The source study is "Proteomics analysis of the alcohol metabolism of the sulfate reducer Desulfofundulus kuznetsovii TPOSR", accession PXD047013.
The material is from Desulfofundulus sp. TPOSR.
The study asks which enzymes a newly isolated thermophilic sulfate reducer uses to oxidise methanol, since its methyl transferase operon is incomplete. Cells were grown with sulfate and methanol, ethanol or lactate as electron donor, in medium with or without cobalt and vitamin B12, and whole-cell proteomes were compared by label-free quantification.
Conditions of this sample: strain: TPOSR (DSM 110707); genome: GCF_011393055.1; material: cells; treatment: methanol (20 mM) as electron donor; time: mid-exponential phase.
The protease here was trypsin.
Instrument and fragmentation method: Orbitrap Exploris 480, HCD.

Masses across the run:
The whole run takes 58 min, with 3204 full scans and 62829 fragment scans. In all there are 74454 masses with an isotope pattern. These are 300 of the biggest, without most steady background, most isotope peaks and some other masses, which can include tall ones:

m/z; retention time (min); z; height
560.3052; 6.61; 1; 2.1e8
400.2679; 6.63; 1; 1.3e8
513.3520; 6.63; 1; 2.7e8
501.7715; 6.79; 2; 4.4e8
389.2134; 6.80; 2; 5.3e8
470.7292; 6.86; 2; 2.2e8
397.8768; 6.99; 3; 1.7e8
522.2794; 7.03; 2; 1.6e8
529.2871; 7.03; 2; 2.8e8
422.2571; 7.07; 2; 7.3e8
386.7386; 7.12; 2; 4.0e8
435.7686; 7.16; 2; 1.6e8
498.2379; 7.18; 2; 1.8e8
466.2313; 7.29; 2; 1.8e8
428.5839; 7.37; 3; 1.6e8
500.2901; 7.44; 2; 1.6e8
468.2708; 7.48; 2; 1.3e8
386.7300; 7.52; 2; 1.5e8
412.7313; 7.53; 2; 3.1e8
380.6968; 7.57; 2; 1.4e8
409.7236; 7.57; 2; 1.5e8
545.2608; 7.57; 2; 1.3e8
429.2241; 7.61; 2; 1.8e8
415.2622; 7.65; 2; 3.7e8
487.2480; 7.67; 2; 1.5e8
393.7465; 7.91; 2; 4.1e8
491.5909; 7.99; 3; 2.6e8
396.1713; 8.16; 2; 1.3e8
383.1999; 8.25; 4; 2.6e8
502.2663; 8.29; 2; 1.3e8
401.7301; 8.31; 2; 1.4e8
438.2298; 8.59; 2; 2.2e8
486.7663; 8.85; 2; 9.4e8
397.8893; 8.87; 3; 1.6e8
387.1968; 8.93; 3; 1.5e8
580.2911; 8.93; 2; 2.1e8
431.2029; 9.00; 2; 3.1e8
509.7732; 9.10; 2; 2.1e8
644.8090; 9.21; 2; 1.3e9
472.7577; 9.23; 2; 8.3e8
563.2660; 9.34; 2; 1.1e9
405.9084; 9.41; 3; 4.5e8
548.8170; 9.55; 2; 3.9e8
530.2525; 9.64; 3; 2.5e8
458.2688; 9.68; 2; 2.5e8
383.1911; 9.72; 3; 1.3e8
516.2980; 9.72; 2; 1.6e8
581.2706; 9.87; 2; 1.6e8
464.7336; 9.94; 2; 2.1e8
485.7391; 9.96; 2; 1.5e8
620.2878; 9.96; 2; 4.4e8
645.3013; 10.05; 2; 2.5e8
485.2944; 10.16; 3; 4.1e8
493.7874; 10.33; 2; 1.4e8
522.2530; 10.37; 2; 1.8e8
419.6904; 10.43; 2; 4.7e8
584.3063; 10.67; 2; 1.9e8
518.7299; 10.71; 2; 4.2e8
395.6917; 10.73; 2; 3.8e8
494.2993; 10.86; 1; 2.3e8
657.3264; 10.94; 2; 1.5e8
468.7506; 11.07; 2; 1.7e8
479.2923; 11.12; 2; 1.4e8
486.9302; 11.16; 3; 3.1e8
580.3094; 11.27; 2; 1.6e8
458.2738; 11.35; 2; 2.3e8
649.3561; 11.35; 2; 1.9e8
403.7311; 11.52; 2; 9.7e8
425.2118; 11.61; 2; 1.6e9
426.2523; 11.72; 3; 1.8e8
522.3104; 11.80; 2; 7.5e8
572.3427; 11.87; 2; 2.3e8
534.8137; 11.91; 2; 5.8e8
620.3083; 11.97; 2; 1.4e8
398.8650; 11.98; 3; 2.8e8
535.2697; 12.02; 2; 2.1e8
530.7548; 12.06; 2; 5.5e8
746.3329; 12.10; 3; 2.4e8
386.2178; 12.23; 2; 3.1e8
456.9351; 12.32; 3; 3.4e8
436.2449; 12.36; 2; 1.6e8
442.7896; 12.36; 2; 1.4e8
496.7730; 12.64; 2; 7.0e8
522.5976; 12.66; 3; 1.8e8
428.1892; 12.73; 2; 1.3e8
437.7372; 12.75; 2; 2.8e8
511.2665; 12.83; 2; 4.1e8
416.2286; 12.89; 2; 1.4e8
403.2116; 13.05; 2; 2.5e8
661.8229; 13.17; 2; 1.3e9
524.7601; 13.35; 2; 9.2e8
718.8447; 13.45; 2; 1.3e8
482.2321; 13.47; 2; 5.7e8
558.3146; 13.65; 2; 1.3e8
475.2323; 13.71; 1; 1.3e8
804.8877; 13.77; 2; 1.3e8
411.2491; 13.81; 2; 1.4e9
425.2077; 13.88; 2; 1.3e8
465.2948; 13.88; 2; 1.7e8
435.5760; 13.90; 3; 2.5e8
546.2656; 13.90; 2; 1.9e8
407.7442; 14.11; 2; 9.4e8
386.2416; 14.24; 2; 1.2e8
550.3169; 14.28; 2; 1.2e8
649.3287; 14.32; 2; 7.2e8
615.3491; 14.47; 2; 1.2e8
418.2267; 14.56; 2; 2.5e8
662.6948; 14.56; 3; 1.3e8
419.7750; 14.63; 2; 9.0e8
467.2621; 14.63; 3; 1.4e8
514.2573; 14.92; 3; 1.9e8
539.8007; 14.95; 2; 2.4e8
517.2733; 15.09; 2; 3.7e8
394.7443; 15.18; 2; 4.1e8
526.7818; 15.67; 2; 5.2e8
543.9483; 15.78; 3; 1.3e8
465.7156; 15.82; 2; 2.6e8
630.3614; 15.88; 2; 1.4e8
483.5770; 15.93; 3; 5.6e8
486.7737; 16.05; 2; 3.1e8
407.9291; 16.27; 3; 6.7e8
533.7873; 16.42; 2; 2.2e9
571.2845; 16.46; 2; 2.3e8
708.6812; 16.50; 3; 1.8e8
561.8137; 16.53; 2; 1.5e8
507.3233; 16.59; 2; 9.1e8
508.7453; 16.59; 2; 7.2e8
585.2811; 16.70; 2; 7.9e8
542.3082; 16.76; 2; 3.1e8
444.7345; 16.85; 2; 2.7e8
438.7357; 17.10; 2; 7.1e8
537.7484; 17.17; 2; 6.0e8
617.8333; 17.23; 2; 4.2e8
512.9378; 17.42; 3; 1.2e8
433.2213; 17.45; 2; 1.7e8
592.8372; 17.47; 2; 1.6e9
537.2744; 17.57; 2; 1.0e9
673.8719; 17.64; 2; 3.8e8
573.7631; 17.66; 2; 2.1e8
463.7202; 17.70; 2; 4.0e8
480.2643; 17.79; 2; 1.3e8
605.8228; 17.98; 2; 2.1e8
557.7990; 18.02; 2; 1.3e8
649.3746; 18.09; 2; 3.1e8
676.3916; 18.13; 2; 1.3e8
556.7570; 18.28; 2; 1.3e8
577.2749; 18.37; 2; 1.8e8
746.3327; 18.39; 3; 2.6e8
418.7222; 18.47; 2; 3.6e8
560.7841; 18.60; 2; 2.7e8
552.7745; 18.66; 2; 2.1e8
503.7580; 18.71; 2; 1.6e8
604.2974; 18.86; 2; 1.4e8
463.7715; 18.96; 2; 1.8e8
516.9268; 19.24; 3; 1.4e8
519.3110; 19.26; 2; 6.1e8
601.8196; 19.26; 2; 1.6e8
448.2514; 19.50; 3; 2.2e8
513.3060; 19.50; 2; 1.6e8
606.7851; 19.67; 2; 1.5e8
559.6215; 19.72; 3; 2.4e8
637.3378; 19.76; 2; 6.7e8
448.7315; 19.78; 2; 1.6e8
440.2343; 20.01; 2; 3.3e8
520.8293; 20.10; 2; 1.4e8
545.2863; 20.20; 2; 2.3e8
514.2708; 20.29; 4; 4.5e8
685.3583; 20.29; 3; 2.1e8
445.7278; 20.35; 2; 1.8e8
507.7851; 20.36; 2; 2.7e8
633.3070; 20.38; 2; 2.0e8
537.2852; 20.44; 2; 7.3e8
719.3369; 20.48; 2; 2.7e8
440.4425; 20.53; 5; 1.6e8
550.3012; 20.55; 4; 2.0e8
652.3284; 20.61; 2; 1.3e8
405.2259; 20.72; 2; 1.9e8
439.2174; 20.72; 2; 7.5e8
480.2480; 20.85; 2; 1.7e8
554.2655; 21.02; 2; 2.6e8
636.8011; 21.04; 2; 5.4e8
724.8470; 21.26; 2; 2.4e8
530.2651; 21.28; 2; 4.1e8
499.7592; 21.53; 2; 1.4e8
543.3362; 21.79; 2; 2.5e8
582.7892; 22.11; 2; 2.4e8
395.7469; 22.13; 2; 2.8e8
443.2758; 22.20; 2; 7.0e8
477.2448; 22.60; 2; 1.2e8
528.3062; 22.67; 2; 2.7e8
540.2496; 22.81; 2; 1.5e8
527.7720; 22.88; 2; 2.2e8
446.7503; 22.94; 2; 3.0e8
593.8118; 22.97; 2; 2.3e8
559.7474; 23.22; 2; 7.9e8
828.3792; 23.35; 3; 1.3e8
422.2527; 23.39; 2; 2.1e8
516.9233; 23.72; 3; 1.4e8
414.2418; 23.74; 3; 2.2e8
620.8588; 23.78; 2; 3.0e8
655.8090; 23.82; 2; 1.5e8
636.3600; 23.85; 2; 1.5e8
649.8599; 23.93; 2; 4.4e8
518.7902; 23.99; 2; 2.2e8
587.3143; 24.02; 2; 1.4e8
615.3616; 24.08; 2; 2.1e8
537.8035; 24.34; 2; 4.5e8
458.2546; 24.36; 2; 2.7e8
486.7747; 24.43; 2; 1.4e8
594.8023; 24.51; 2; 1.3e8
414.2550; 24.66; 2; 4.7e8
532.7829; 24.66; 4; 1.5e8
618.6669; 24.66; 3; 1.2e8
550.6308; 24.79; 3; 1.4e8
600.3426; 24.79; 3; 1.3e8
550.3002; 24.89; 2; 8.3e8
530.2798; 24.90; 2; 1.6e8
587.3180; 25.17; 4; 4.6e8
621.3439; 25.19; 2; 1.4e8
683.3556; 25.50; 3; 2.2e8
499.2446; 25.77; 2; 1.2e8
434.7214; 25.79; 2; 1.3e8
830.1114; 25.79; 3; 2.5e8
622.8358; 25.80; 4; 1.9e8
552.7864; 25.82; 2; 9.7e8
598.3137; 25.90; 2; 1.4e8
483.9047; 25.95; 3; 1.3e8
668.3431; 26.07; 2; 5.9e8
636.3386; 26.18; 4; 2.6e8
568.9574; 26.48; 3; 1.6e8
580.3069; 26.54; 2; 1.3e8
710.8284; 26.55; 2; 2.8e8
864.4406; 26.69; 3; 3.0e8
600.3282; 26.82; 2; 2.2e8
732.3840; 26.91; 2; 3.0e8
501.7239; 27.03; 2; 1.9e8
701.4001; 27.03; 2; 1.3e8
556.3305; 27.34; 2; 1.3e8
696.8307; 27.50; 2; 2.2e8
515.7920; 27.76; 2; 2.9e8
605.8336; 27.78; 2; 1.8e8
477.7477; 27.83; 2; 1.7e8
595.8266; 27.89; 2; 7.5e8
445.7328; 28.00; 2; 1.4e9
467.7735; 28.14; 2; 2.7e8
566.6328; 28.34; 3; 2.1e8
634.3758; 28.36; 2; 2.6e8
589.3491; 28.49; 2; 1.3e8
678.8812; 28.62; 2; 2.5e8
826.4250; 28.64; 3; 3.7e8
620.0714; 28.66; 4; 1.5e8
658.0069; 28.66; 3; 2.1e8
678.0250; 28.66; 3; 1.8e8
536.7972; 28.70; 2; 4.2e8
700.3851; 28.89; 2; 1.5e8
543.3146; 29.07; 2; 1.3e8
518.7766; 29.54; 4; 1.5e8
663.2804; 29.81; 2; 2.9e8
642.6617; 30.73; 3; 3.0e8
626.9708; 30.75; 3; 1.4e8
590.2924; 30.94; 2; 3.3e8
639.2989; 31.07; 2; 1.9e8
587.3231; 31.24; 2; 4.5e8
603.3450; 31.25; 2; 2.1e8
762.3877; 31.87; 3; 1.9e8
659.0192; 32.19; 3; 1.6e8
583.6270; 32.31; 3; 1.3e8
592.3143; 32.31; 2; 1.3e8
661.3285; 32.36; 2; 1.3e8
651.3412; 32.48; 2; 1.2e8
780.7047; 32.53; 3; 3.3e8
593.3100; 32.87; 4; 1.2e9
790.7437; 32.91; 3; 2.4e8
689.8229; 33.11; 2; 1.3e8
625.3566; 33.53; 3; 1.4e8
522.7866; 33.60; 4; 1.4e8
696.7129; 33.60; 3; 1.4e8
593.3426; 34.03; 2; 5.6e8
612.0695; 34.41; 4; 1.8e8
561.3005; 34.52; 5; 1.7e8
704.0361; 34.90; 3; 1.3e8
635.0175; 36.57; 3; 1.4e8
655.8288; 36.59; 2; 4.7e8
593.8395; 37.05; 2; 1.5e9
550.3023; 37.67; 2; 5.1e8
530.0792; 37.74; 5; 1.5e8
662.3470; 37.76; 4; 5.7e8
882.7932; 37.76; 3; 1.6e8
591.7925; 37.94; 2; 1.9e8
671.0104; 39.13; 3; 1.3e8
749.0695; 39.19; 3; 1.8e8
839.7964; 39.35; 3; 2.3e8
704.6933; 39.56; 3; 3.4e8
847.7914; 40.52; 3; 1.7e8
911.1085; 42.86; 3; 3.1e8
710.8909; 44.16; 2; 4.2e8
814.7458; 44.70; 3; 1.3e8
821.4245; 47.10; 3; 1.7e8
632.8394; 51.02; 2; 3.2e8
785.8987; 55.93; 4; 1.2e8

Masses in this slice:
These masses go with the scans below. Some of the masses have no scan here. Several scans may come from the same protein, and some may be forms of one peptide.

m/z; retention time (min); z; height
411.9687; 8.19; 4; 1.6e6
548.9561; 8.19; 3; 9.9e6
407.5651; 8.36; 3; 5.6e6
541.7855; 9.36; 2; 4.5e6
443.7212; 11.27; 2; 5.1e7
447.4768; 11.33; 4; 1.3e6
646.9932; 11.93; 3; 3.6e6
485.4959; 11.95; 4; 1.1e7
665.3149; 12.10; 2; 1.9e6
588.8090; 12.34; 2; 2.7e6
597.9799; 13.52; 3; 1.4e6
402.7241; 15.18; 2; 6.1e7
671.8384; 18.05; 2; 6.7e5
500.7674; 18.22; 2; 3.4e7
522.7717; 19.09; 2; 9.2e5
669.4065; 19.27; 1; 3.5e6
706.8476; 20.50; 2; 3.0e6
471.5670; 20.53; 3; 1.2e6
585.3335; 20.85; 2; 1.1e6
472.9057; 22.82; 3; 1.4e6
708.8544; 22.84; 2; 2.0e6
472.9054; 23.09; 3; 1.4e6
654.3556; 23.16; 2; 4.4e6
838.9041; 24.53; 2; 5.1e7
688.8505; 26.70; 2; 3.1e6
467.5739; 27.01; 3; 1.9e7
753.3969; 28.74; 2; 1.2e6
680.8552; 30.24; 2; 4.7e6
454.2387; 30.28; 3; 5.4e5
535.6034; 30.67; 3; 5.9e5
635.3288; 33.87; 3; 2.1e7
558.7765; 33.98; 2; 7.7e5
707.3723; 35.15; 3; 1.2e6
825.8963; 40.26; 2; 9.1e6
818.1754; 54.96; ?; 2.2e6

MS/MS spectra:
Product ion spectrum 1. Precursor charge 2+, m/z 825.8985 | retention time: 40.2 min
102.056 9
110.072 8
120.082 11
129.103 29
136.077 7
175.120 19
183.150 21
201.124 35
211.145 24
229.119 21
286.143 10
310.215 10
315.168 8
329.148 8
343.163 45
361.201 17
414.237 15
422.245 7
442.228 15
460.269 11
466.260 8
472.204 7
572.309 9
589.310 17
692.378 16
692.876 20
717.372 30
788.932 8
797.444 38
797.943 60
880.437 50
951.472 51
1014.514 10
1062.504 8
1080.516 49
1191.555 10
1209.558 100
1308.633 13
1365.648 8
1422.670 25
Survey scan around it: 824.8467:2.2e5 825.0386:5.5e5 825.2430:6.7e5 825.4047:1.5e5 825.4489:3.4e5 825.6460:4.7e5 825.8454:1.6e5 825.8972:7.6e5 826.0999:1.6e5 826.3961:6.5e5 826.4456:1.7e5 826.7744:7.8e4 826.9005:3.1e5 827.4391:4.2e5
Candidate sequences:
1) DLGGVEEAYQEVWR	99%
Matched peaks:
E immonium	102.056
Y immonium	136.077
y1	175.120
a2	201.124
b2	229.119
b3	286.143
a4	315.168
b4	343.163
y2	361.201
a5	414.237
b5	442.228
y3	460.269
y4	589.310
y5	717.372
y6	880.437
y7	951.472
y8-18	1062.504
y8	1080.516
y9-18	1191.555
y9	1209.558
y10	1308.633
y11	1365.648
y12	1422.670

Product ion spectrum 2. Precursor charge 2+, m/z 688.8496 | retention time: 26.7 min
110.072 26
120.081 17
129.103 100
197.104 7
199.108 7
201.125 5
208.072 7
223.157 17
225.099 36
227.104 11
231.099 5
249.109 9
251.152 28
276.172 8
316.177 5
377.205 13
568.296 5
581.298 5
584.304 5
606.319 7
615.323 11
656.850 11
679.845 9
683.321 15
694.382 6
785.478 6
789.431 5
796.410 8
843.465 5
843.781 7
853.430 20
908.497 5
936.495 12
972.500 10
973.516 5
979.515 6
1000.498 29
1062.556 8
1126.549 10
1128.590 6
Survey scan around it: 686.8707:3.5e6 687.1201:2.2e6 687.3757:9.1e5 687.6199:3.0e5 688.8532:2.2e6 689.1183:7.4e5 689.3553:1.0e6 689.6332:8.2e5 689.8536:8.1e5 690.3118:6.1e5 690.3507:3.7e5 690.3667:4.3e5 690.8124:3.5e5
Candidate sequences:
1) HLM(ox)GIDLGFKTE	99%
Matched peaks:
H immonium	110.072
F immonium	120.081
a2	223.157
y2-18	231.099
y2	249.109
b2	251.152
internal FK	276.172
y3	377.205
b5	568.296
y5	581.298
b11-18^2	606.319
b11^2	615.323
parent-64^2	656.850
parent-18^2	679.845
b6	683.321
y6	694.382
b8-64	789.431
b7	796.410
b8	853.430
b9-64	936.495
a9	972.500
y9	979.515
b9	1000.498
y10-64	1062.556
y10	1126.549
b10	1128.590

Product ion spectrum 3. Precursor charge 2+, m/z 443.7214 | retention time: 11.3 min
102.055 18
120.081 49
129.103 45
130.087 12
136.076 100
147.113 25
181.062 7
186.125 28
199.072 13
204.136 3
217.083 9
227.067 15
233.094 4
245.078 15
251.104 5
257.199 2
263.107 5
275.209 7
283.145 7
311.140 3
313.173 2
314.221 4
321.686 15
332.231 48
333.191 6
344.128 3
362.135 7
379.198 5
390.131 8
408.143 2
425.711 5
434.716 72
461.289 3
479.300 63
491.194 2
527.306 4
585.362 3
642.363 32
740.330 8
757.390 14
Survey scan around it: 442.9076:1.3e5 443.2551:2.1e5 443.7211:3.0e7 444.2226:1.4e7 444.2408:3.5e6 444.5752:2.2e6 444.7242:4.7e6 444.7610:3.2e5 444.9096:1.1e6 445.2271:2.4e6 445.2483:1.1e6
Candidate sequences:
1) EDYFGKK	99%
Matched peaks:
a1	102.055
F immonium	120.081
y1-18	129.103
y1-17	130.087
Y immonium	136.076
y1	147.113
internal GK	186.125
a2	217.083
b2-18	227.067
b2	245.078
y2-18	257.199
y2	275.209
internal YF-28	283.145
internal YF	311.140
y5-17^2	313.173
y3-18	314.221
y5^2	321.686
y3	332.231
y6^2	379.198
b3-18	390.131
b3	408.143
parent-18^2	434.716
y4-18	461.289
y4	479.300
y5	642.363
b6	740.330
y6	757.390

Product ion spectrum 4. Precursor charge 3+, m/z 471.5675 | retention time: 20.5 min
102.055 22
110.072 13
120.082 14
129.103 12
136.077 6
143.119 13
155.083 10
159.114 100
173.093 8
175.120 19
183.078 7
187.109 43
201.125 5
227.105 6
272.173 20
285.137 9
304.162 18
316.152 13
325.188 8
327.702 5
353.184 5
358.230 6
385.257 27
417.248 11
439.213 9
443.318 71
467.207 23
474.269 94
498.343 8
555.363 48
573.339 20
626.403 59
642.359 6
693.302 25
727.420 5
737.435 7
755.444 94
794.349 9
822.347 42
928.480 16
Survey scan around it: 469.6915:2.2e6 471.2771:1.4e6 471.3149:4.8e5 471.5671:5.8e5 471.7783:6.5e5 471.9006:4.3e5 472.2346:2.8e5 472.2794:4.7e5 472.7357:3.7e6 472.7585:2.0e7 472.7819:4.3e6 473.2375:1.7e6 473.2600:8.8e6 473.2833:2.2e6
Candidate sequences:
1) EAFHPEEVGLER	99%
Matched peaks:
a1	102.055
H immonium	110.072
F immonium	120.082
a2	173.093
y1	175.120
b2-18	183.078
y2	304.162
y3	417.248
b4-18	467.207
y4	474.269
y5	573.339
b6-18	693.302
b7-18	822.347
y8	928.480

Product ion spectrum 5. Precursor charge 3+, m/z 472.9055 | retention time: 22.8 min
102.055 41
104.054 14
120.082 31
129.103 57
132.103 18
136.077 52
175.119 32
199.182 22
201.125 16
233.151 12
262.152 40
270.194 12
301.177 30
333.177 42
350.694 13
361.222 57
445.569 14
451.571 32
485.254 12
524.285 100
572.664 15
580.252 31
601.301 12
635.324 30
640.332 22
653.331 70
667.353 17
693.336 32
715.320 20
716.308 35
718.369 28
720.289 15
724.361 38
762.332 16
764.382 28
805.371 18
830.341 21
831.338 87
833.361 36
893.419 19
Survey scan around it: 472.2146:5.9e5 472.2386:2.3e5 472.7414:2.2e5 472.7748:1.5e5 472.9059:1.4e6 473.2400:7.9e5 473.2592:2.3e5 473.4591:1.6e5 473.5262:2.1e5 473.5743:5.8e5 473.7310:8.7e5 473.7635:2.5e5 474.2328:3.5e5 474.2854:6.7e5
Candidate sequences:
1) M(ox)FREIAEYVSR	99%
Matched peaks:
E immonium	102.055
M immonium	104.054
F immonium	120.082
Y immonium	136.077
y1	175.119
y2	262.152
y3	361.222
parent-64^3	451.571
y4	524.285
b4	580.252
y10^2	635.324
y5	653.331
b5	693.336
y6	724.361
b6	764.382
b7	893.419

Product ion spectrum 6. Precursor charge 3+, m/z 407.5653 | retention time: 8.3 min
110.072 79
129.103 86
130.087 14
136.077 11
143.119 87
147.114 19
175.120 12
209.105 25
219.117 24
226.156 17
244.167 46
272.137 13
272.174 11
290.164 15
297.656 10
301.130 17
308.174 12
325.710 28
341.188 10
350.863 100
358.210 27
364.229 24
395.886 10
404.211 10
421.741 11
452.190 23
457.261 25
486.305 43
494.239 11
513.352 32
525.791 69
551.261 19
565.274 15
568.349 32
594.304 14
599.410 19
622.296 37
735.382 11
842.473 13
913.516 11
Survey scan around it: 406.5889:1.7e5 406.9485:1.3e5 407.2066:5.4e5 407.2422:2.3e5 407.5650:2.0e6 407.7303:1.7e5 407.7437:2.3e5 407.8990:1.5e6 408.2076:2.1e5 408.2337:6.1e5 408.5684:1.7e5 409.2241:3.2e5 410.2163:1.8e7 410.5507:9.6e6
Candidate sequences:
1) GIHADGALKNPK	99%
Matched peaks:
H immonium	110.072
y1-18	129.103
y1-17	130.087
a2	143.119
y1	147.114
internal HA	209.105
y2-18	226.156
y2	244.167
b3-18	290.164
b3	308.174
y3-17	341.188
y10^3	350.863
y3	358.210
y7^2	364.229
y8^2	421.741
y9^2	457.261
y4	486.305
b5	494.239
y10^2	525.791
b6	551.261
a7	594.304
b7	622.296
b8	735.382
y8	842.473
y9	913.516

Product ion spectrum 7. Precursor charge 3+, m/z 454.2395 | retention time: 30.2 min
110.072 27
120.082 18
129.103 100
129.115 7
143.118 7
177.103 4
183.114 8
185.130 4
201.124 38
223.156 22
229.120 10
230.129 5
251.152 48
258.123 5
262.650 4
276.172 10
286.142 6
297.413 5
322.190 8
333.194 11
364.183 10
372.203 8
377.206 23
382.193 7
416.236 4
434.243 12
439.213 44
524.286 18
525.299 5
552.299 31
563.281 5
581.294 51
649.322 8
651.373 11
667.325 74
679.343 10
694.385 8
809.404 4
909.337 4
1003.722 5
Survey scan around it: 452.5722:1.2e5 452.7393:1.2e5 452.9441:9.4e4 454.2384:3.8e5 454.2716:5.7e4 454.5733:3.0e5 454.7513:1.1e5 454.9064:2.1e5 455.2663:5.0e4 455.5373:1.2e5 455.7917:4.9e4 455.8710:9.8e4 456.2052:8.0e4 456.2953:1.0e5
Compared with scan 2, this peptide measures about 15.99 Da lighter. Recurring here: that scan's b2, y3, y5 and y6. Moved by the same mass: scan 2's b5 to 552.299, b6 to 667.325.
Candidate sequences:
1) HLMGIDLGFKTE	99%
Matched peaks:
H immonium	110.072
F immonium	120.082
internal ID-28	201.124
a2	223.156
internal ID	229.120
b2	251.152
internal FK	276.172
internal GID	286.142
internal GFK	333.194
b3-18	364.183
y3	377.206
b3	382.193
internal GFKT	434.243
b4	439.213
b5	552.299
y5-18	563.281
y5	581.294
b6-18	649.322
b6	667.325
y6	694.385
y7	809.404

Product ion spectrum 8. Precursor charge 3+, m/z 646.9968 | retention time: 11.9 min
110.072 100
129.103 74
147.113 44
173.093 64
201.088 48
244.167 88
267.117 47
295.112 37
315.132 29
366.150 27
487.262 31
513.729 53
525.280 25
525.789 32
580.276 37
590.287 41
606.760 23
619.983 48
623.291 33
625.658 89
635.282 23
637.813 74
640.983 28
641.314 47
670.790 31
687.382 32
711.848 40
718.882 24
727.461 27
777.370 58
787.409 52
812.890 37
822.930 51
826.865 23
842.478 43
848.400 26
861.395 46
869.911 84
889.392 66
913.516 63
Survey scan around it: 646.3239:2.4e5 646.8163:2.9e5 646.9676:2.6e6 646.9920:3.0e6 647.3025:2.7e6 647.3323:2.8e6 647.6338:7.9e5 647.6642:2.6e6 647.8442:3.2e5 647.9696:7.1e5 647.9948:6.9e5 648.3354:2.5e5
Relative to scan 6, the neutral mass is about 718.29 Da heavier. Shared peaks include scan 6's y1, y2, y8, y9 and y10^2.
Candidate sequences:
1) M(ox)FAHESGIHADGALKNPK	90%
Matched peaks:
H immonium	110.072
y1-18	129.103
y1	147.113
y2	244.167
a2	267.117
b2	295.112
internal ADGA	315.132
b3	366.150
b9^2	513.729
y15^3	525.280
y10^2	525.789
b11^2	606.760
parent-64^3	625.658
parent-18^3	640.983
parent-17^3	641.314
b13^2	670.790
y14^2	718.882
y15^2	787.409
y16^2	822.930
y8	842.478
b16^2	848.400
a8	861.395
b8	889.392
y9	913.516

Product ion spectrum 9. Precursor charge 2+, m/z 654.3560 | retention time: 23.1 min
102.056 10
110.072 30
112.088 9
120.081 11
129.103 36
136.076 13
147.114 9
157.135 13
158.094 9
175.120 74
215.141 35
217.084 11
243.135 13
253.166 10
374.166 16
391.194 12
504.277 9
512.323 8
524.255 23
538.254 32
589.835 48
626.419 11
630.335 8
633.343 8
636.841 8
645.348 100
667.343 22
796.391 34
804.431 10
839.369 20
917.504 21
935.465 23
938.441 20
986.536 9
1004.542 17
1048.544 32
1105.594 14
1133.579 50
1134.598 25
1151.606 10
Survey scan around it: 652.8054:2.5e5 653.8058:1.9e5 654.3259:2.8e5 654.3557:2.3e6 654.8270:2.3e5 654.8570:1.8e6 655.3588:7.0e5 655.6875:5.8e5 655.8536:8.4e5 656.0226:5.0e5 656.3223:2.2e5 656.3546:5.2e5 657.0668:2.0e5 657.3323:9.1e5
Candidate sequences:
1) EILREYLSER	99%
Matched peaks:
a1	102.056
R-17 immonium	112.088
Y immonium	136.076
y1-17	158.094
y1	175.120
a2	215.141
internal SE	217.084
b2	243.135
y3-17	374.166
y3	391.194
y4	504.277
b4	512.323
y9^2	589.835
parent-18^2	645.348
y5	667.343
y6	796.391
b6	804.431
b7	917.504
y7-17	935.465
b8-18	986.536
b8	1004.542
y8-17	1048.544
a9	1105.594
b9	1133.579

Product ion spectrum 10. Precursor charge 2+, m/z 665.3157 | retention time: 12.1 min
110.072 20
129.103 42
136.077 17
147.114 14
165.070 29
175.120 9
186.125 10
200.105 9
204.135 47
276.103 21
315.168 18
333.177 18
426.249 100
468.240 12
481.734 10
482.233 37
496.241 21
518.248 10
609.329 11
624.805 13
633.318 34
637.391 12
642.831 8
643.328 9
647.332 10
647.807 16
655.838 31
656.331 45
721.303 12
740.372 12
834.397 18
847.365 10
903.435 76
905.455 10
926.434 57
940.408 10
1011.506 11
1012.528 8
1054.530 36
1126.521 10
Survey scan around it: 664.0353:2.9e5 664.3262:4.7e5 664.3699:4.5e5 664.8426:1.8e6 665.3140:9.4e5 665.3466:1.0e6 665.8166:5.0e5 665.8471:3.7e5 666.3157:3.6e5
Candidate sequences:
1) M(ox)QKGEMLYEGK	99%
Matched peaks:
y1-18	129.103
Y immonium	136.077
y1	147.114
y2-18	186.125
y2	204.135
b2	276.103
y3-18	315.168
y3	333.177
y4	496.241
y5	609.329
parent-64^2	633.318
b6	721.303
y6	740.372
b7	834.397
y8	926.434
y9	1054.530

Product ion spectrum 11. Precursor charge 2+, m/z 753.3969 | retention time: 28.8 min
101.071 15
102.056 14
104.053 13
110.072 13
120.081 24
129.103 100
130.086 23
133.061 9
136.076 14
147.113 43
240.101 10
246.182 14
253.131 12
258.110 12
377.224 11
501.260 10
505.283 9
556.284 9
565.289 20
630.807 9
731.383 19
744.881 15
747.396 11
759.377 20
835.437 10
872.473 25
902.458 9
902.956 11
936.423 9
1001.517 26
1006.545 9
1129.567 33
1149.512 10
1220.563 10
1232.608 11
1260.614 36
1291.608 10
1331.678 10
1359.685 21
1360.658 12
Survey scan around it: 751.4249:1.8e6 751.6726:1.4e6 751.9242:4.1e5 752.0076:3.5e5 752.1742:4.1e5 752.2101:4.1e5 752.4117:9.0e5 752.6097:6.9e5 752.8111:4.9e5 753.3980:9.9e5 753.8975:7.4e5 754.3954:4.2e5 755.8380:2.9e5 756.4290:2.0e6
Candidate sequences:
1) TSREWVLEQMVK	99%
Matched peaks:
Q immonium	101.071
E immonium	102.056
M immonium	104.053
y1-18	129.103
y1-17	130.086
y1	147.113
internal EQ-18	240.101
y2	246.182
internal EQ	258.110
y3	377.224
b8^2	501.260
y4	505.283
b9-18^2	556.284
b9^2	565.289
b10^2	630.807
a6	731.383
parent-17^2	744.881
b6	759.377
b7	872.473
b8	1001.517
b9	1129.567
b10	1260.614
a11	1331.678
b11	1359.685

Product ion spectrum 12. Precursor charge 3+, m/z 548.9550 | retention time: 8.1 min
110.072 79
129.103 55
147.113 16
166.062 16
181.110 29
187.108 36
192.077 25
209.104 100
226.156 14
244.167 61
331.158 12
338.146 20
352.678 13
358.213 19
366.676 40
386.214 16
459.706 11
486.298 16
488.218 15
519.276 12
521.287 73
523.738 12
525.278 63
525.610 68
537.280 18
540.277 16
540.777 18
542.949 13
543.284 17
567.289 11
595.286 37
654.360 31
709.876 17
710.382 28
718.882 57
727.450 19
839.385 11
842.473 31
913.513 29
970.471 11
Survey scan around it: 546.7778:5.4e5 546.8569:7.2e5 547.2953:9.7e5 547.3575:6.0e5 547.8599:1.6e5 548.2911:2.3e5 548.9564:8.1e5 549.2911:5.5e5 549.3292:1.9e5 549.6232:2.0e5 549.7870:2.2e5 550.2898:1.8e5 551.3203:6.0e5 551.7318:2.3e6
Compared with scan 6, the neutral mass is about 424.17 Da heavier. Recurring here: scan 6's y1, y2, y3, y8 and y9.
Candidate sequences:
1) AHESGIHADGALKNPK	99%
Matched peaks:
H immonium	110.072
y1-18	129.103
y1	147.113
a2	181.110
b2	209.104
y2-18	226.156
y2	244.167
b3	338.146
y3	358.213
b7^2	366.676
b9^2	459.706
b10^2	488.218
b11^2	523.738
y15^3	525.278
y15^3 M+1	525.610
parent-18^3	542.949
parent-17^3	543.284
a6	567.289
b6	595.286
y13^2	654.360
y14-18^2	709.876
y14-18^2 M+1	710.382
y14^2	718.882
y7	727.450
y8	842.473
y9	913.513

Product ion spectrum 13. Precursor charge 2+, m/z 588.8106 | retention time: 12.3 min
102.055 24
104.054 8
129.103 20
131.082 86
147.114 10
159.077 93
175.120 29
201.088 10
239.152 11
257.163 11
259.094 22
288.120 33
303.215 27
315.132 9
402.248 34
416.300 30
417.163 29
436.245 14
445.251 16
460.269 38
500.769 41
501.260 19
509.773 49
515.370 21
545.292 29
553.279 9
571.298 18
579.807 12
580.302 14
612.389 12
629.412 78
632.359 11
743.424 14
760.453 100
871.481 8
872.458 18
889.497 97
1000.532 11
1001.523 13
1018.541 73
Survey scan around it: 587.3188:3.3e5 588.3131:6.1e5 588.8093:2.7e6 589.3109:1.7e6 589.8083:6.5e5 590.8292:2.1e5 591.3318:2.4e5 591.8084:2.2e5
Candidate sequences:
1) SAEEMNVIRK	99%
Matched peaks:
E immonium	102.055
M immonium	104.054
y1-18	129.103
a2	131.082
y1	147.114
b2	159.077
internal AE	201.088
internal EE	259.094
b3	288.120
y2	303.215
y3	416.300
b4	417.163
y7-18^2	436.245
y7^2	445.251
y8-18^2	500.769
y8-17^2	501.260
y8^2	509.773
y4	515.370
y9^2	545.292
parent-18^2	579.807
y5-17	612.389
y5	629.412
y6-17	743.424
y6	760.453
y7-18	871.481
y7	889.497
y8-18	1000.532
y8	1018.541

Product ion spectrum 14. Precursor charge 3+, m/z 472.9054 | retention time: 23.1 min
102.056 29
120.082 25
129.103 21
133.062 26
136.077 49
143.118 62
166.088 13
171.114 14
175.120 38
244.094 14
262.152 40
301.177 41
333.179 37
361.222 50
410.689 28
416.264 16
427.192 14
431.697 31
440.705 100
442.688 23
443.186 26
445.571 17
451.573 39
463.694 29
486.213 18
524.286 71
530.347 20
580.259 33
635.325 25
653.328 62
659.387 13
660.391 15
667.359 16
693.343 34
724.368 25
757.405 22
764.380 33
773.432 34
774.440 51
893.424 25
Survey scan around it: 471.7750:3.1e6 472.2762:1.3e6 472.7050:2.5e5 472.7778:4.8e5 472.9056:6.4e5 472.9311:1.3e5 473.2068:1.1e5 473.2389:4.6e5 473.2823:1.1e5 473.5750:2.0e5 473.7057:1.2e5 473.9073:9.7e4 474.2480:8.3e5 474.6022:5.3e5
The same precursor as scan 5 and at about the same time. The peaks in common include that scan's b6, b7, y1, y2, y3, y4, y5 and y6.
Candidate sequences:
1) M(ox)FREIAEYVSR	99%
Matched peaks:
E immonium	102.056
F immonium	120.082
Y immonium	136.077
y1	175.120
y2	262.152
y3	361.222
parent-64^3	451.573
y4	524.286
b4	580.259
y5	653.328
b5	693.343
y6	724.368
b6	764.380
b7	893.424

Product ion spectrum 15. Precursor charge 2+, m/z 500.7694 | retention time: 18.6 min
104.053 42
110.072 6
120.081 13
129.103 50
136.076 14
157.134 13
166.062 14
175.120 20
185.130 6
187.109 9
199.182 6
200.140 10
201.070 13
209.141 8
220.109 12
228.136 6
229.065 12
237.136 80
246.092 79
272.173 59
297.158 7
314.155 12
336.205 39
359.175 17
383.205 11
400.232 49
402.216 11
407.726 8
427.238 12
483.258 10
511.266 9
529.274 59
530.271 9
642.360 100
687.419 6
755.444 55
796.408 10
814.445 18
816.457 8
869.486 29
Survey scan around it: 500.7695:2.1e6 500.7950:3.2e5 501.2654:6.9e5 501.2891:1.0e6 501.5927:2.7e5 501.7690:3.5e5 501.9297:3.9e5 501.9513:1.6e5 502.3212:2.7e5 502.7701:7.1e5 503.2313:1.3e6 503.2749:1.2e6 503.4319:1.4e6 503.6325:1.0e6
Candidate sequences:
1) MNIIEPQR	99%
Matched peaks:
M immonium	104.053
y1	175.120
internal NI-28	200.140
internal NI	228.136
b2-17	229.065
b2	246.092
b3	359.175
y3-17	383.205
y3	400.232
y4-18	511.266
y4	529.274
y5	642.360
y6	755.444
y7	869.486

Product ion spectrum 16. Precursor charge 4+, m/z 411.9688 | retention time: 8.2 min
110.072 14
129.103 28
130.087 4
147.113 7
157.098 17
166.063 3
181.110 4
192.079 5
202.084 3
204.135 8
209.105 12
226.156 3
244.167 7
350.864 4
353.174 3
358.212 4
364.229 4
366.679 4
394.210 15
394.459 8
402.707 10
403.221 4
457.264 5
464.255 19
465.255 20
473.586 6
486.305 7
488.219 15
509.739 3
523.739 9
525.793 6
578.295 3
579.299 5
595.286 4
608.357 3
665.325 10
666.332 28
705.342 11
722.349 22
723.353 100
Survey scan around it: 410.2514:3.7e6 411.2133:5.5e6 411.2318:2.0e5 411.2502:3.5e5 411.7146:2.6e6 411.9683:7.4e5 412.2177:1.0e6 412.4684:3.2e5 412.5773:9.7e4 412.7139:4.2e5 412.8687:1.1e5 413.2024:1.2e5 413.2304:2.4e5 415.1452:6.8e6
Same neutral mass as scan 12, at another charge and at about the same time. Shared peaks include scan 12's b2, b6, b7^2, b10^2, b11^2, y1, y2 and y3.
Candidate sequences:
1) AHESGIHADGALKNPK	99%
Matched peaks:
H immonium	110.072
y1-18	129.103
y1-17	130.087
y1	147.113
a2	181.110
b2	209.105
y2-18	226.156
y2	244.167
y10^3	350.864
y3	358.212
y7^2	364.229
b7^2	366.679
y15^4	394.210
y15^4 M+1	394.459
y9^2	457.264
y4	486.305
b10^2	488.219
b11^2	523.739
y10^2	525.793
b6	595.286

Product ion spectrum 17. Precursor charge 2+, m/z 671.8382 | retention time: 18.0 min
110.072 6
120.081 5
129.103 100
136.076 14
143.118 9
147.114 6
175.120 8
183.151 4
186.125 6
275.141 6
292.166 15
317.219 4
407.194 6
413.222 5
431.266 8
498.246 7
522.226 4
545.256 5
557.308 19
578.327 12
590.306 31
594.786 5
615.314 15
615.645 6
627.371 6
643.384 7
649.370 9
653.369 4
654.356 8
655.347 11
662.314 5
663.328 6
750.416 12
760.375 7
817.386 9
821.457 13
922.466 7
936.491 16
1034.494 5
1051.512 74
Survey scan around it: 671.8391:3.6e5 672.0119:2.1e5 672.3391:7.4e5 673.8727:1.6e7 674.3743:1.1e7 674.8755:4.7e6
Candidate sequences:
1) YKDDATAFNGLK	99%
Matched peaks:
F immonium	120.081
y1-18	129.103
Y immonium	136.076
y1	147.114
b2-17	275.141
b2	292.166
y3	317.219
b3	407.194
y4	431.266
b4	522.226
y5	578.327
y11^2	590.306
y6	649.370
parent-17^2	663.328
y7	750.416
y8	821.457
y9	936.491
y10-17	1034.494
y10	1051.512

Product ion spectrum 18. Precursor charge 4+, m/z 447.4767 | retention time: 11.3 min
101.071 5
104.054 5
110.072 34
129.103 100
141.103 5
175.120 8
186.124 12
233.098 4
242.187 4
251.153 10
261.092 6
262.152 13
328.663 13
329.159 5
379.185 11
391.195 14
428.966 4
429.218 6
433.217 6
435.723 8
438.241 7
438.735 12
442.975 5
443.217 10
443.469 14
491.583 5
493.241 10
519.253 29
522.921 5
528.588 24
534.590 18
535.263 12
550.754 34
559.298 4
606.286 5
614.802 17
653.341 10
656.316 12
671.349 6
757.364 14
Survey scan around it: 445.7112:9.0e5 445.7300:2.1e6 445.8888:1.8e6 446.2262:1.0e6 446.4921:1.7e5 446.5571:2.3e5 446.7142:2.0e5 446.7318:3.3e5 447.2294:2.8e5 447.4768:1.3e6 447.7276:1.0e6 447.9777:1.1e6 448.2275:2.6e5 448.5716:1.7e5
Candidate sequences:
1) GKEMLKDDITHQESR	99%
Matched peaks:
Q immonium	101.071
M immonium	104.054
H immonium	110.072
y1	175.120
b2	186.124
internal EM-28	233.098
internal LK	242.187
internal EM	261.092
y2	262.152
y5^2	328.663
y8^3	329.159
y6^2	379.185
y3	391.195
y7^2	435.723
parent-18^4	442.975
parent-17^4	443.217
parent-17^4 M+1	443.469
y12^3	491.583
y8^2	493.241
y4	519.253
y13^3	534.590
y9^2	550.754
b5	559.298
y10-17^2	606.286
y10^2	614.802
y5	656.316
y11^2	671.349
y6	757.364

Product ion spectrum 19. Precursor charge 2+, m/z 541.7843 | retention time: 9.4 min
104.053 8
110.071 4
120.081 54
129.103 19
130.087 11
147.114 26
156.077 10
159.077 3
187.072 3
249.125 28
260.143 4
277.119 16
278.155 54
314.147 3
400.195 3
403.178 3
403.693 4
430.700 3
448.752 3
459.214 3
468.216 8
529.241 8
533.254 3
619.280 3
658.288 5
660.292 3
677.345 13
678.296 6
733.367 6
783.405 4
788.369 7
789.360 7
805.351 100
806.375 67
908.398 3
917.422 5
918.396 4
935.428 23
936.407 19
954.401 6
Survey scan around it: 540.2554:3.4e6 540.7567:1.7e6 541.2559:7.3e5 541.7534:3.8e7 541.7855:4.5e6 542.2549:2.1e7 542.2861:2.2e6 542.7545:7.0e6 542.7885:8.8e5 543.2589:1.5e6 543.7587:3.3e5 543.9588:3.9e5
Candidate sequences:
1) GELNNKISAH	35%
Matched peaks:
H immonium	110.071
y1	156.077
a2	159.077
b2	187.072
y3	314.147
y8^2	448.752

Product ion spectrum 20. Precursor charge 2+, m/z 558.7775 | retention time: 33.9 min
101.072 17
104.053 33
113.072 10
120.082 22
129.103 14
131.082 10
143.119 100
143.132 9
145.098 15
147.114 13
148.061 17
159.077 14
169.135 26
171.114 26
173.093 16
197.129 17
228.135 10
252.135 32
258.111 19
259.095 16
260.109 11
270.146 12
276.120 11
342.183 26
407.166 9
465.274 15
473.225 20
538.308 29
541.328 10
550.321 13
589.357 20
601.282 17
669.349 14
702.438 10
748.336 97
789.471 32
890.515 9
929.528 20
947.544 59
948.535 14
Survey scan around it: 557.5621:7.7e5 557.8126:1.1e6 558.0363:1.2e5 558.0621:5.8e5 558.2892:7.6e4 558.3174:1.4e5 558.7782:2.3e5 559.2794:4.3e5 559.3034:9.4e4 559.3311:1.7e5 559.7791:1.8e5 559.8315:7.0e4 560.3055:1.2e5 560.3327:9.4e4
Candidate sequences:
1) ATPVPPFMQE	99%
Matched peaks:
Q immonium	101.072
M immonium	104.053
F immonium	120.082
a2	145.098
y1	148.061
b2	173.093
b3-18	252.135
y2-18	258.111
y2-17	259.095
b3	270.146
y2	276.120
internal PPF	342.183
y3	407.166
internal PPFM	473.225
internal PVPPF	538.308
internal PPFMQ	601.282
internal PVPPFM	669.349
y6	748.336

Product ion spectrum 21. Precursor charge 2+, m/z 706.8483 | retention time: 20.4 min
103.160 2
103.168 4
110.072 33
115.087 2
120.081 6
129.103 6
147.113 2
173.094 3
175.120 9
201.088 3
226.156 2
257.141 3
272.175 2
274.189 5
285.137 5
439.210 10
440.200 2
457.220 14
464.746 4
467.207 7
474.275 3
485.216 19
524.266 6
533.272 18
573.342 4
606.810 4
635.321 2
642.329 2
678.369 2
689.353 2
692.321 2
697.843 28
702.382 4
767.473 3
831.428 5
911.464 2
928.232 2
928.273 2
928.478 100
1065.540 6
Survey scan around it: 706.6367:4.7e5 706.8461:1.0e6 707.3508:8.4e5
Same neutral mass as scan 4, in a different charge state and at about the same time. The peaks in common include that scan's y1, y4, y5 and y8.
Candidate sequences:
1) EAFHPEEVGLER	99%
Matched peaks:
H immonium	110.072
F immonium	120.081
a2	173.094
y1	175.120
b2	201.088
internal FH-28	257.141
internal FH	285.137
a4	457.220
y8^2	464.746
b4-18	467.207
y4	474.275
b4	485.216
y9-18^2	524.266
y9^2	533.272
y5	573.342
y10^2	606.810
y11^2	642.329
parent-18^2	697.843
y6	702.382
y7	831.428
y8-17	911.464
y8	928.478
y9	1065.540

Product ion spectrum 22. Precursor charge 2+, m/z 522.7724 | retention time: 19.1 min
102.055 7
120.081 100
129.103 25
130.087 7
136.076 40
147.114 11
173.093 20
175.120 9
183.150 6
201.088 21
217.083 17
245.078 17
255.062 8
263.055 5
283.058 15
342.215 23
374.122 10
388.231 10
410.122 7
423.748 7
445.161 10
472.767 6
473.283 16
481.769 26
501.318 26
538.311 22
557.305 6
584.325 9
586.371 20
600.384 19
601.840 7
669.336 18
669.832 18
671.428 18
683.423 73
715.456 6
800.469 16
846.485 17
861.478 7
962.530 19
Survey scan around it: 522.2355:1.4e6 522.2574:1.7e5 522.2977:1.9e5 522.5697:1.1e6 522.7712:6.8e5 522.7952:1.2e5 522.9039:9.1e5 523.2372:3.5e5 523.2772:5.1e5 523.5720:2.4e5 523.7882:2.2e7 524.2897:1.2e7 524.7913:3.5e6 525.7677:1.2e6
Candidate sequences:
1) DEEAVIAAAR	99%
Matched peaks:
E immonium	102.055
y1	175.120
a2	217.083
b2	245.078
b3	374.122
y4	388.231
b4	445.161
y5	501.318
y6	600.384
y7	671.428
y8	800.469

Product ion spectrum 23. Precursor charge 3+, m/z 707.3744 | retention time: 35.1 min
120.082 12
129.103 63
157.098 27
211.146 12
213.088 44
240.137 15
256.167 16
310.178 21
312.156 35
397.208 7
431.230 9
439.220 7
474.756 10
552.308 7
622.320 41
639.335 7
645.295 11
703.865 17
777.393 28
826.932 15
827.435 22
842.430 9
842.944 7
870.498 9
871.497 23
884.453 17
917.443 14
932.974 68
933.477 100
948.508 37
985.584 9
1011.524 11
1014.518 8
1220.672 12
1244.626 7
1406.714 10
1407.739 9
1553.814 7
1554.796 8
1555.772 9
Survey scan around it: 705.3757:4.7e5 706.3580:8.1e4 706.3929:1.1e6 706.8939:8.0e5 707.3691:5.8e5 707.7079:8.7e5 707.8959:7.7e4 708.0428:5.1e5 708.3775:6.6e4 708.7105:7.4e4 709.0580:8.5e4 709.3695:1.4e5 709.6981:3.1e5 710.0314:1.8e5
Candidate sequences:
1) VGVPDVFGESGKPGELLEKY	99%
Matched peaks:
F immonium	120.082
a2	129.103
b2	157.098
internal PD	213.088
b3	256.167
y2	310.178
internal VPD	312.156
internal PGEL	397.208
y3	439.220
y8^2	474.756
y4	552.308
y17^3	622.320
internal PGELLE	639.335
internal PDVFGE	645.295
y13^2	703.865
y14^2	777.393
y15^2	826.932
y15^2 M+1	827.435
y16^2	884.453
y17^2	932.974
y17^2 M+1	933.477
y8	948.508
y11	1220.672
y13	1406.714
y14	1553.814

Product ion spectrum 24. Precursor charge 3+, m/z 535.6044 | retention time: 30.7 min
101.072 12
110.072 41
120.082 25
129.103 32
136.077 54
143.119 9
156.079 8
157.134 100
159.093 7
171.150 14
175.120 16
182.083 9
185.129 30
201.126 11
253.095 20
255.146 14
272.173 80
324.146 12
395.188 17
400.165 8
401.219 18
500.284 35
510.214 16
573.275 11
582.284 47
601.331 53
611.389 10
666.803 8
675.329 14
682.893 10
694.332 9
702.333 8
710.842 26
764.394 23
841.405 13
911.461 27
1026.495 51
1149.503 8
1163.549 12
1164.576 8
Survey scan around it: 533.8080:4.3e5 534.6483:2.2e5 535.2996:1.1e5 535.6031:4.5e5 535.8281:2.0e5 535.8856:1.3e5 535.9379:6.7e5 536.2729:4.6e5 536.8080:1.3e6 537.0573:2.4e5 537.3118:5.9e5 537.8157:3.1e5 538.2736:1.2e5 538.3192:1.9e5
Candidate sequences:
1) ALAWHDFYTVEPR	99%
Matched peaks:
H immonium	110.072
F immonium	120.082
Y immonium	136.077
a2	157.134
W immonium	159.093
y1	175.120
b2	185.129
internal TV	201.126
internal HD	253.095
y2-17	255.146
y2	272.173
internal WH	324.146
internal AWH	395.188
internal HDF	400.165
y3	401.219
y4	500.284
internal AWHD	510.214
y9-18^2	573.275
y9^2	582.284
y5	601.331
y10-17^2	666.803
y10^2	675.329
b6	694.332
y11-17^2	702.333
y11^2	710.842
y6	764.394
b7	841.405
y7	911.461
y8	1026.495
y9	1163.549

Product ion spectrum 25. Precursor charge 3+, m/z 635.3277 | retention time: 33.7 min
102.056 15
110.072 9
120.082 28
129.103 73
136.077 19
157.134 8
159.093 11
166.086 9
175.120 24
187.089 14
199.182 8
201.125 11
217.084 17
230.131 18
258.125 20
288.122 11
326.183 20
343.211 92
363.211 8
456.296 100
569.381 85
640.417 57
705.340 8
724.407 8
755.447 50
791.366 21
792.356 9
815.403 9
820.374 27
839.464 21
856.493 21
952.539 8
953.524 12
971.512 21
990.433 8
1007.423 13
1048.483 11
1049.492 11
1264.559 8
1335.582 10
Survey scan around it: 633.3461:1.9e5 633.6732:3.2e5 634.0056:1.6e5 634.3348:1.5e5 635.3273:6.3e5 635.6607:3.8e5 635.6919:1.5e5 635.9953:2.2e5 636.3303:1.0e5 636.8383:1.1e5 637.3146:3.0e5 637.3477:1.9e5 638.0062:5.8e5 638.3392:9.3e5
Candidate sequences:
1) AWKFGDDIDTDAIIPAR	99%
Matched peaks:
F immonium	120.082
W immonium	159.093
y1	175.120
internal DT	217.084
a2	230.131
b2	258.125
internal TDA	288.122
y3-17	326.183
y3	343.211
y4	456.296
y5	569.381
y6	640.417
b6	705.340
y7	755.447
b7	820.374
y8-17	839.464
y8	856.493
y9	971.512
b9	1048.483
b9 M+1	1049.492
b11	1264.559
b12	1335.582

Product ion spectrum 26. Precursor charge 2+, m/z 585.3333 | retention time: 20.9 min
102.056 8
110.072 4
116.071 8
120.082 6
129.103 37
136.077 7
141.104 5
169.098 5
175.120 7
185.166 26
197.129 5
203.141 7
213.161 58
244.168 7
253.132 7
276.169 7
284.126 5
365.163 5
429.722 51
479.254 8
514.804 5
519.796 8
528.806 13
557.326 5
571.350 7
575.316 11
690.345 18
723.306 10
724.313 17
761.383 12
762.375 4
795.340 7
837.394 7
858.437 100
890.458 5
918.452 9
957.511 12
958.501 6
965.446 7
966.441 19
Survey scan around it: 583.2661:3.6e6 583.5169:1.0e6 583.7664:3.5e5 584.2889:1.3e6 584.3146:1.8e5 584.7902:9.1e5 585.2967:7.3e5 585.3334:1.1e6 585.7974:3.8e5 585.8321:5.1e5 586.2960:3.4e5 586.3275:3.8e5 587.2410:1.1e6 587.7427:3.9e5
Candidate sequences:
1) VLVPADAVETR	99%
Matched peaks:
E immonium	102.056
internal PA-28	141.104
internal PA	169.098
y1	175.120
a2	185.166
internal VP	197.129
b2	213.161
y2	276.169
internal PAD	284.126
y8^2	429.722
y9^2	479.254
y5	575.316
y6	690.345
y7	761.383
y8	858.437
y9	957.511

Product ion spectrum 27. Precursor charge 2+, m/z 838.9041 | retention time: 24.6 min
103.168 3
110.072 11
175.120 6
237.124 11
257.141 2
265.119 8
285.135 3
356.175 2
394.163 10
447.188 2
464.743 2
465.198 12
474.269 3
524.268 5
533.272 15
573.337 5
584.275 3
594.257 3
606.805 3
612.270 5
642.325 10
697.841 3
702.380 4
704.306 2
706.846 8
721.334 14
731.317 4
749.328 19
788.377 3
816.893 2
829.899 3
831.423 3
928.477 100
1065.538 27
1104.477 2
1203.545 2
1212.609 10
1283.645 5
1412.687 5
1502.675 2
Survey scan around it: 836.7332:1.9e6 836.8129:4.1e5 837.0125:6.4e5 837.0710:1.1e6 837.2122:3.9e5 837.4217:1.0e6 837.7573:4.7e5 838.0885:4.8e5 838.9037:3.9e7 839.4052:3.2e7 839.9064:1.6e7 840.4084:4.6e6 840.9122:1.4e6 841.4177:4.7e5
Against scan 21, this peptide measures about 264.11 Da heavier. Recurring here: that scan's y6, y7, y8, y8^2, y9, y9^2, y10^2 and y11^2. Moved by the same mass: scan 21's b2 to 465.198 (b4 here), b4 to 749.328 (b6 here).
Candidate sequences:
1) TYEAFHPEEVGLER	99%
Matched peaks:
H immonium	110.072
y1	175.120
a2	237.124
internal FH-28	257.141
b2	265.119
internal FH	285.135
internal AFH	356.175
b3	394.163
b4-18	447.188
y8^2	464.743
b4	465.198
y4	474.269
y9-18^2	524.268
y9^2	533.272
y5	573.337
a5	584.275
b5-18	594.257
y10^2	606.805
b5	612.270
y11^2	642.325
y12-18^2	697.841
y6	702.380
y12^2	706.846
a6	721.334
b6-18	731.317
b6	749.328
y13^2	788.377
parent-18^2	829.899
y7	831.423
y8	928.477
y9	1065.538
b9	1104.477
b10	1203.545
y10	1212.609
y11	1283.645
y12	1412.687
b13	1502.675

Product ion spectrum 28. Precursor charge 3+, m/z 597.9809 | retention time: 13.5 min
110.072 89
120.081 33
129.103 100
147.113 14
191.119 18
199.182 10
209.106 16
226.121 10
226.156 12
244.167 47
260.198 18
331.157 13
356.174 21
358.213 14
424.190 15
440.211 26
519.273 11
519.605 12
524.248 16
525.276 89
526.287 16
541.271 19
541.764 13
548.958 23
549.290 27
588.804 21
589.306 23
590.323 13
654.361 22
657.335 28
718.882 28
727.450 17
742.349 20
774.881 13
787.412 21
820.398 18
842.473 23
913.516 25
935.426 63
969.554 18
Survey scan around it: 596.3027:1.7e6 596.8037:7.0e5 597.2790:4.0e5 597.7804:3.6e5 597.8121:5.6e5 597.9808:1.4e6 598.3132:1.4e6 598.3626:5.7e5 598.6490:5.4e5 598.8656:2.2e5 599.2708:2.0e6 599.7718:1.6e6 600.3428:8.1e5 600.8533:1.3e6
Against scan 16, the neutral mass is about 147.07 Da heavier. The peaks in common include scan 16's y1, y2 and y3. Shifted by that mass, divided by the ion's charge: scan 16's b2 to 356.174 (b3 here), b6 to 742.349 (b7 here), b7^2 to 440.211 (b8^2 here).
Candidate sequences:
1) FAHESGIHADGALKNPK	99%
Matched peaks:
H immonium	110.072
F immonium	120.081
y1-18	129.103
y1	147.113
a2	191.119
internal AH	209.106
y2-18	226.156
y2	244.167
b3	356.174
y3	358.213
b8^2	440.211
y15^3	525.276
y16^3	548.958
y16^3 M+1	549.290
y13^2	654.361
y14^2	718.882
y7	727.450
b7	742.349
b15^2	774.881
y15^2	787.412
y8	842.473
y9	913.516

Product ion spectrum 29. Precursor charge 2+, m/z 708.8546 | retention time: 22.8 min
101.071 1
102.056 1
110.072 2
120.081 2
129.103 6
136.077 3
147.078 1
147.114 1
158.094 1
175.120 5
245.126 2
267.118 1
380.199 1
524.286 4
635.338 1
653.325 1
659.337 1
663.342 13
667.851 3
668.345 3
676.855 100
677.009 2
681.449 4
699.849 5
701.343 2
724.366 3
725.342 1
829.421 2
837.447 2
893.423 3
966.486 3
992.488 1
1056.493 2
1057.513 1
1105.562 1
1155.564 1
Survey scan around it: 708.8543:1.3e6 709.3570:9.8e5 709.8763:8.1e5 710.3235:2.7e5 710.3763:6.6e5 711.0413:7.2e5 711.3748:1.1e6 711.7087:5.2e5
Same neutral mass as scan 5, at another charge and at about the same time. Shared peaks include scan 5's b7, y1, y4, y5, y6 and y10^2.
Candidate sequences:
1) M(ox)FREIAEYVSR	99%
Matched peaks:
E immonium	102.056
F immonium	120.081
Y immonium	136.077
y1-17	158.094
y1	175.120
y2-17	245.126
a2	267.118
y4	524.286
y10^2	635.338
y5	653.325
parent-64^2	676.855
parent-18^2	699.849
y6	724.366
b7-64	829.421
y7	837.447
b7	893.423
y8	966.486
b8-64	992.488
b8	1056.493
y9-17	1105.562
b9	1155.564

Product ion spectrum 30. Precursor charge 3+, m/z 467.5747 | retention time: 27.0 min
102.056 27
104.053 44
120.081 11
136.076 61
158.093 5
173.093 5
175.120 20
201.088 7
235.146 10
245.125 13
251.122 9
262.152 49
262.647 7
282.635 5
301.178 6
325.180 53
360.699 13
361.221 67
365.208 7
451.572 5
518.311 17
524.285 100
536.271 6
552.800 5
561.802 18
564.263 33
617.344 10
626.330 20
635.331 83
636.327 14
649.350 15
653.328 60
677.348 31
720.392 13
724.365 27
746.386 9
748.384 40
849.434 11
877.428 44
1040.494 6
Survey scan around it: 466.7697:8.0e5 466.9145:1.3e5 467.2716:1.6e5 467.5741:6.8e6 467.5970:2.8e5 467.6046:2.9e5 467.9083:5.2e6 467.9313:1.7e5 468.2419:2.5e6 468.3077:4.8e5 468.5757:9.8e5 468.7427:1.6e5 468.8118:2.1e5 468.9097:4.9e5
Relative to scan 14, this peptide measures about 15.99 Da lighter. Recurring here: that scan's y1, y2, y3, y4, y5 and y6. Shifted by that mass: that scan's b4 to 564.263, b5 to 677.348, b6 to 748.384, b7 to 877.428.
Candidate sequences:
1) MFREIAEYVSR	99%
Matched peaks:
E immonium	102.056
M immonium	104.053
F immonium	120.081
Y immonium	136.076
y1-17	158.093
internal AE-28	173.093
y1	175.120
internal AE	201.088
y2-17	245.125
a2	251.122
y2	262.152
y4^2	262.647
b4^2	282.635
y3	361.221
y4	524.285
a4	536.271
y9-18^2	552.800
y9^2	561.802
b4	564.263
y10-18^2	626.330
y10^2	635.331
a5	649.350
y5	653.328
b5	677.348
a6	720.392
y6	724.365
b6	748.384
a7	849.434
b7	877.428
b8	1040.494

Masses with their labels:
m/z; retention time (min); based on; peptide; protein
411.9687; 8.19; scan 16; AHESGIHADGALKNPK; Homocitrate synthase NifV (A0A1M6IT90)
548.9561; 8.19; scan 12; AHESGIHADGALKNPK; Homocitrate synthase NifV (A0A1M6IT90)
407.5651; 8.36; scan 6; GIHADGALKNPK; Homocitrate synthase NifV (A0A1M6IT90)
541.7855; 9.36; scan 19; GELNNKISAH (only a guess); purC, if the peptide is right
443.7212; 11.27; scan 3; EDYFGKK; Homocitrate synthase NifV (A0A1M6IT90)
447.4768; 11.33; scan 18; GKEMLKDDITHQESR; Mycofactocin maturase MftC (A0A1M6L758)
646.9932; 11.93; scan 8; M(ox)FAHESGIHADGALKNPK; Homocitrate synthase NifV (A0A1M6IT90)
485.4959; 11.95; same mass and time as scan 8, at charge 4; M(ox)FAHESGIHADGALKNPK; Homocitrate synthase NifV (A0A1M6IT90)
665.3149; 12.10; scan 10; M(ox)QKGEMLYEGK; purC
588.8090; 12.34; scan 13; SAEEMNVIRK; purC
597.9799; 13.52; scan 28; FAHESGIHADGALKNPK; Homocitrate synthase NifV (A0A1M6IT90)
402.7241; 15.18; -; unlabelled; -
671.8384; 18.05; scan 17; YKDDATAFNGLK; purC
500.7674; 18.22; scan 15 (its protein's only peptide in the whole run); MNIIEPQR; Endonuclease, Uma2 family (Restriction endonuclease fold) (A0A1M6FRU1) (rests on one peptide)
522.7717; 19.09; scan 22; DEEAVIAAAR; Transketolase (A0A1M6C240)
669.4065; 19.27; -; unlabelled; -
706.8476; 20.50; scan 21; EAFHPEEVGLER; Homocitrate synthase NifV (A0A1M6IT90)
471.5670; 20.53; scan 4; EAFHPEEVGLER; Homocitrate synthase NifV (A0A1M6IT90)
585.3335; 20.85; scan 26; VLVPADAVETR; Transketolase (A0A1M6C240)
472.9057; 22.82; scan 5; M(ox)FREIAEYVSR; Homocitrate synthase NifV (A0A1M6IT90)
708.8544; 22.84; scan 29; M(ox)FREIAEYVSR; Homocitrate synthase NifV (A0A1M6IT90)
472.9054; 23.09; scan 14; M(ox)FREIAEYVSR; Homocitrate synthase NifV (A0A1M6IT90)
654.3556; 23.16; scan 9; EILREYLSER; purC
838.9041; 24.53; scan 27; TYEAFHPEEVGLER; Homocitrate synthase NifV (A0A1M6IT90)
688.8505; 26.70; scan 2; HLM(ox)GIDLGFKTE; Homocitrate synthase NifV (A0A1M6IT90)
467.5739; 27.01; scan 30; MFREIAEYVSR; Homocitrate synthase NifV (A0A1M6IT90)
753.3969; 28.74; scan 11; TSREWVLEQMVK; Homocitrate synthase NifV (A0A1M6IT90)
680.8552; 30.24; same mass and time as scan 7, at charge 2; HLMGIDLGFKTE; Homocitrate synthase NifV (A0A1M6IT90)
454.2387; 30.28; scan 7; HLMGIDLGFKTE; Homocitrate synthase NifV (A0A1M6IT90)
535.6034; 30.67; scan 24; ALAWHDFYTVEPR; Flagellar motor switch protein FliM (A0A1M6FUS6)
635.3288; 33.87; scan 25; AWKFGDDIDTDAIIPAR; a variant or close relative of leuD
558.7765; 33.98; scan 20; ATPVPPFMQE; leuD
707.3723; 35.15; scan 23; VGVPDVFGESGKPGELLEKY; Transketolase (A0A1M6C240)
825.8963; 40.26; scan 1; DLGGVEEAYQEVWR; purC
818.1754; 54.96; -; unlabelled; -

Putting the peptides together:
- Scans 1, 9, 10, 13 and 17: 5 peptides of Phosphoribosylaminoimidazole-succinocarboxamide synthase (purC, A0A1M6IVI9, Desulfofundulus thermosubterraneus). These scans cover residues 1-11, 28-39, 144-153, 160-169 and 217-230 of its 234 residues. Scan 19 may belong here too.
- Scans 2, 3, 4, 5, 6, 7, 8, 11, 12, 14, 16, 21, 27, 28, 29 and 30: 10 peptides of Homocitrate synthase NifV (SAMN02745219_02409, A0A1M6IT90, Desulfofundulus thermosubterraneus). These scans cover residues 122-133, 255-277, 294-325 and 382-388 of its 388 residues.
- Scans 20 and 25: 2 peptides of 3-isopropylmalate dehydratase small subunit (leuD, A0A1M6E4X9, Desulfofundulus thermosubterraneus) or of its close relatives.
- Scans 22, 23 and 26: 3 peptides of Transketolase (SAMN02745219_00566, A0A1M6C240, Desulfofundulus thermosubterraneus). These scans cover residues 135-145, 229-238 and 274-293 of its 314 residues.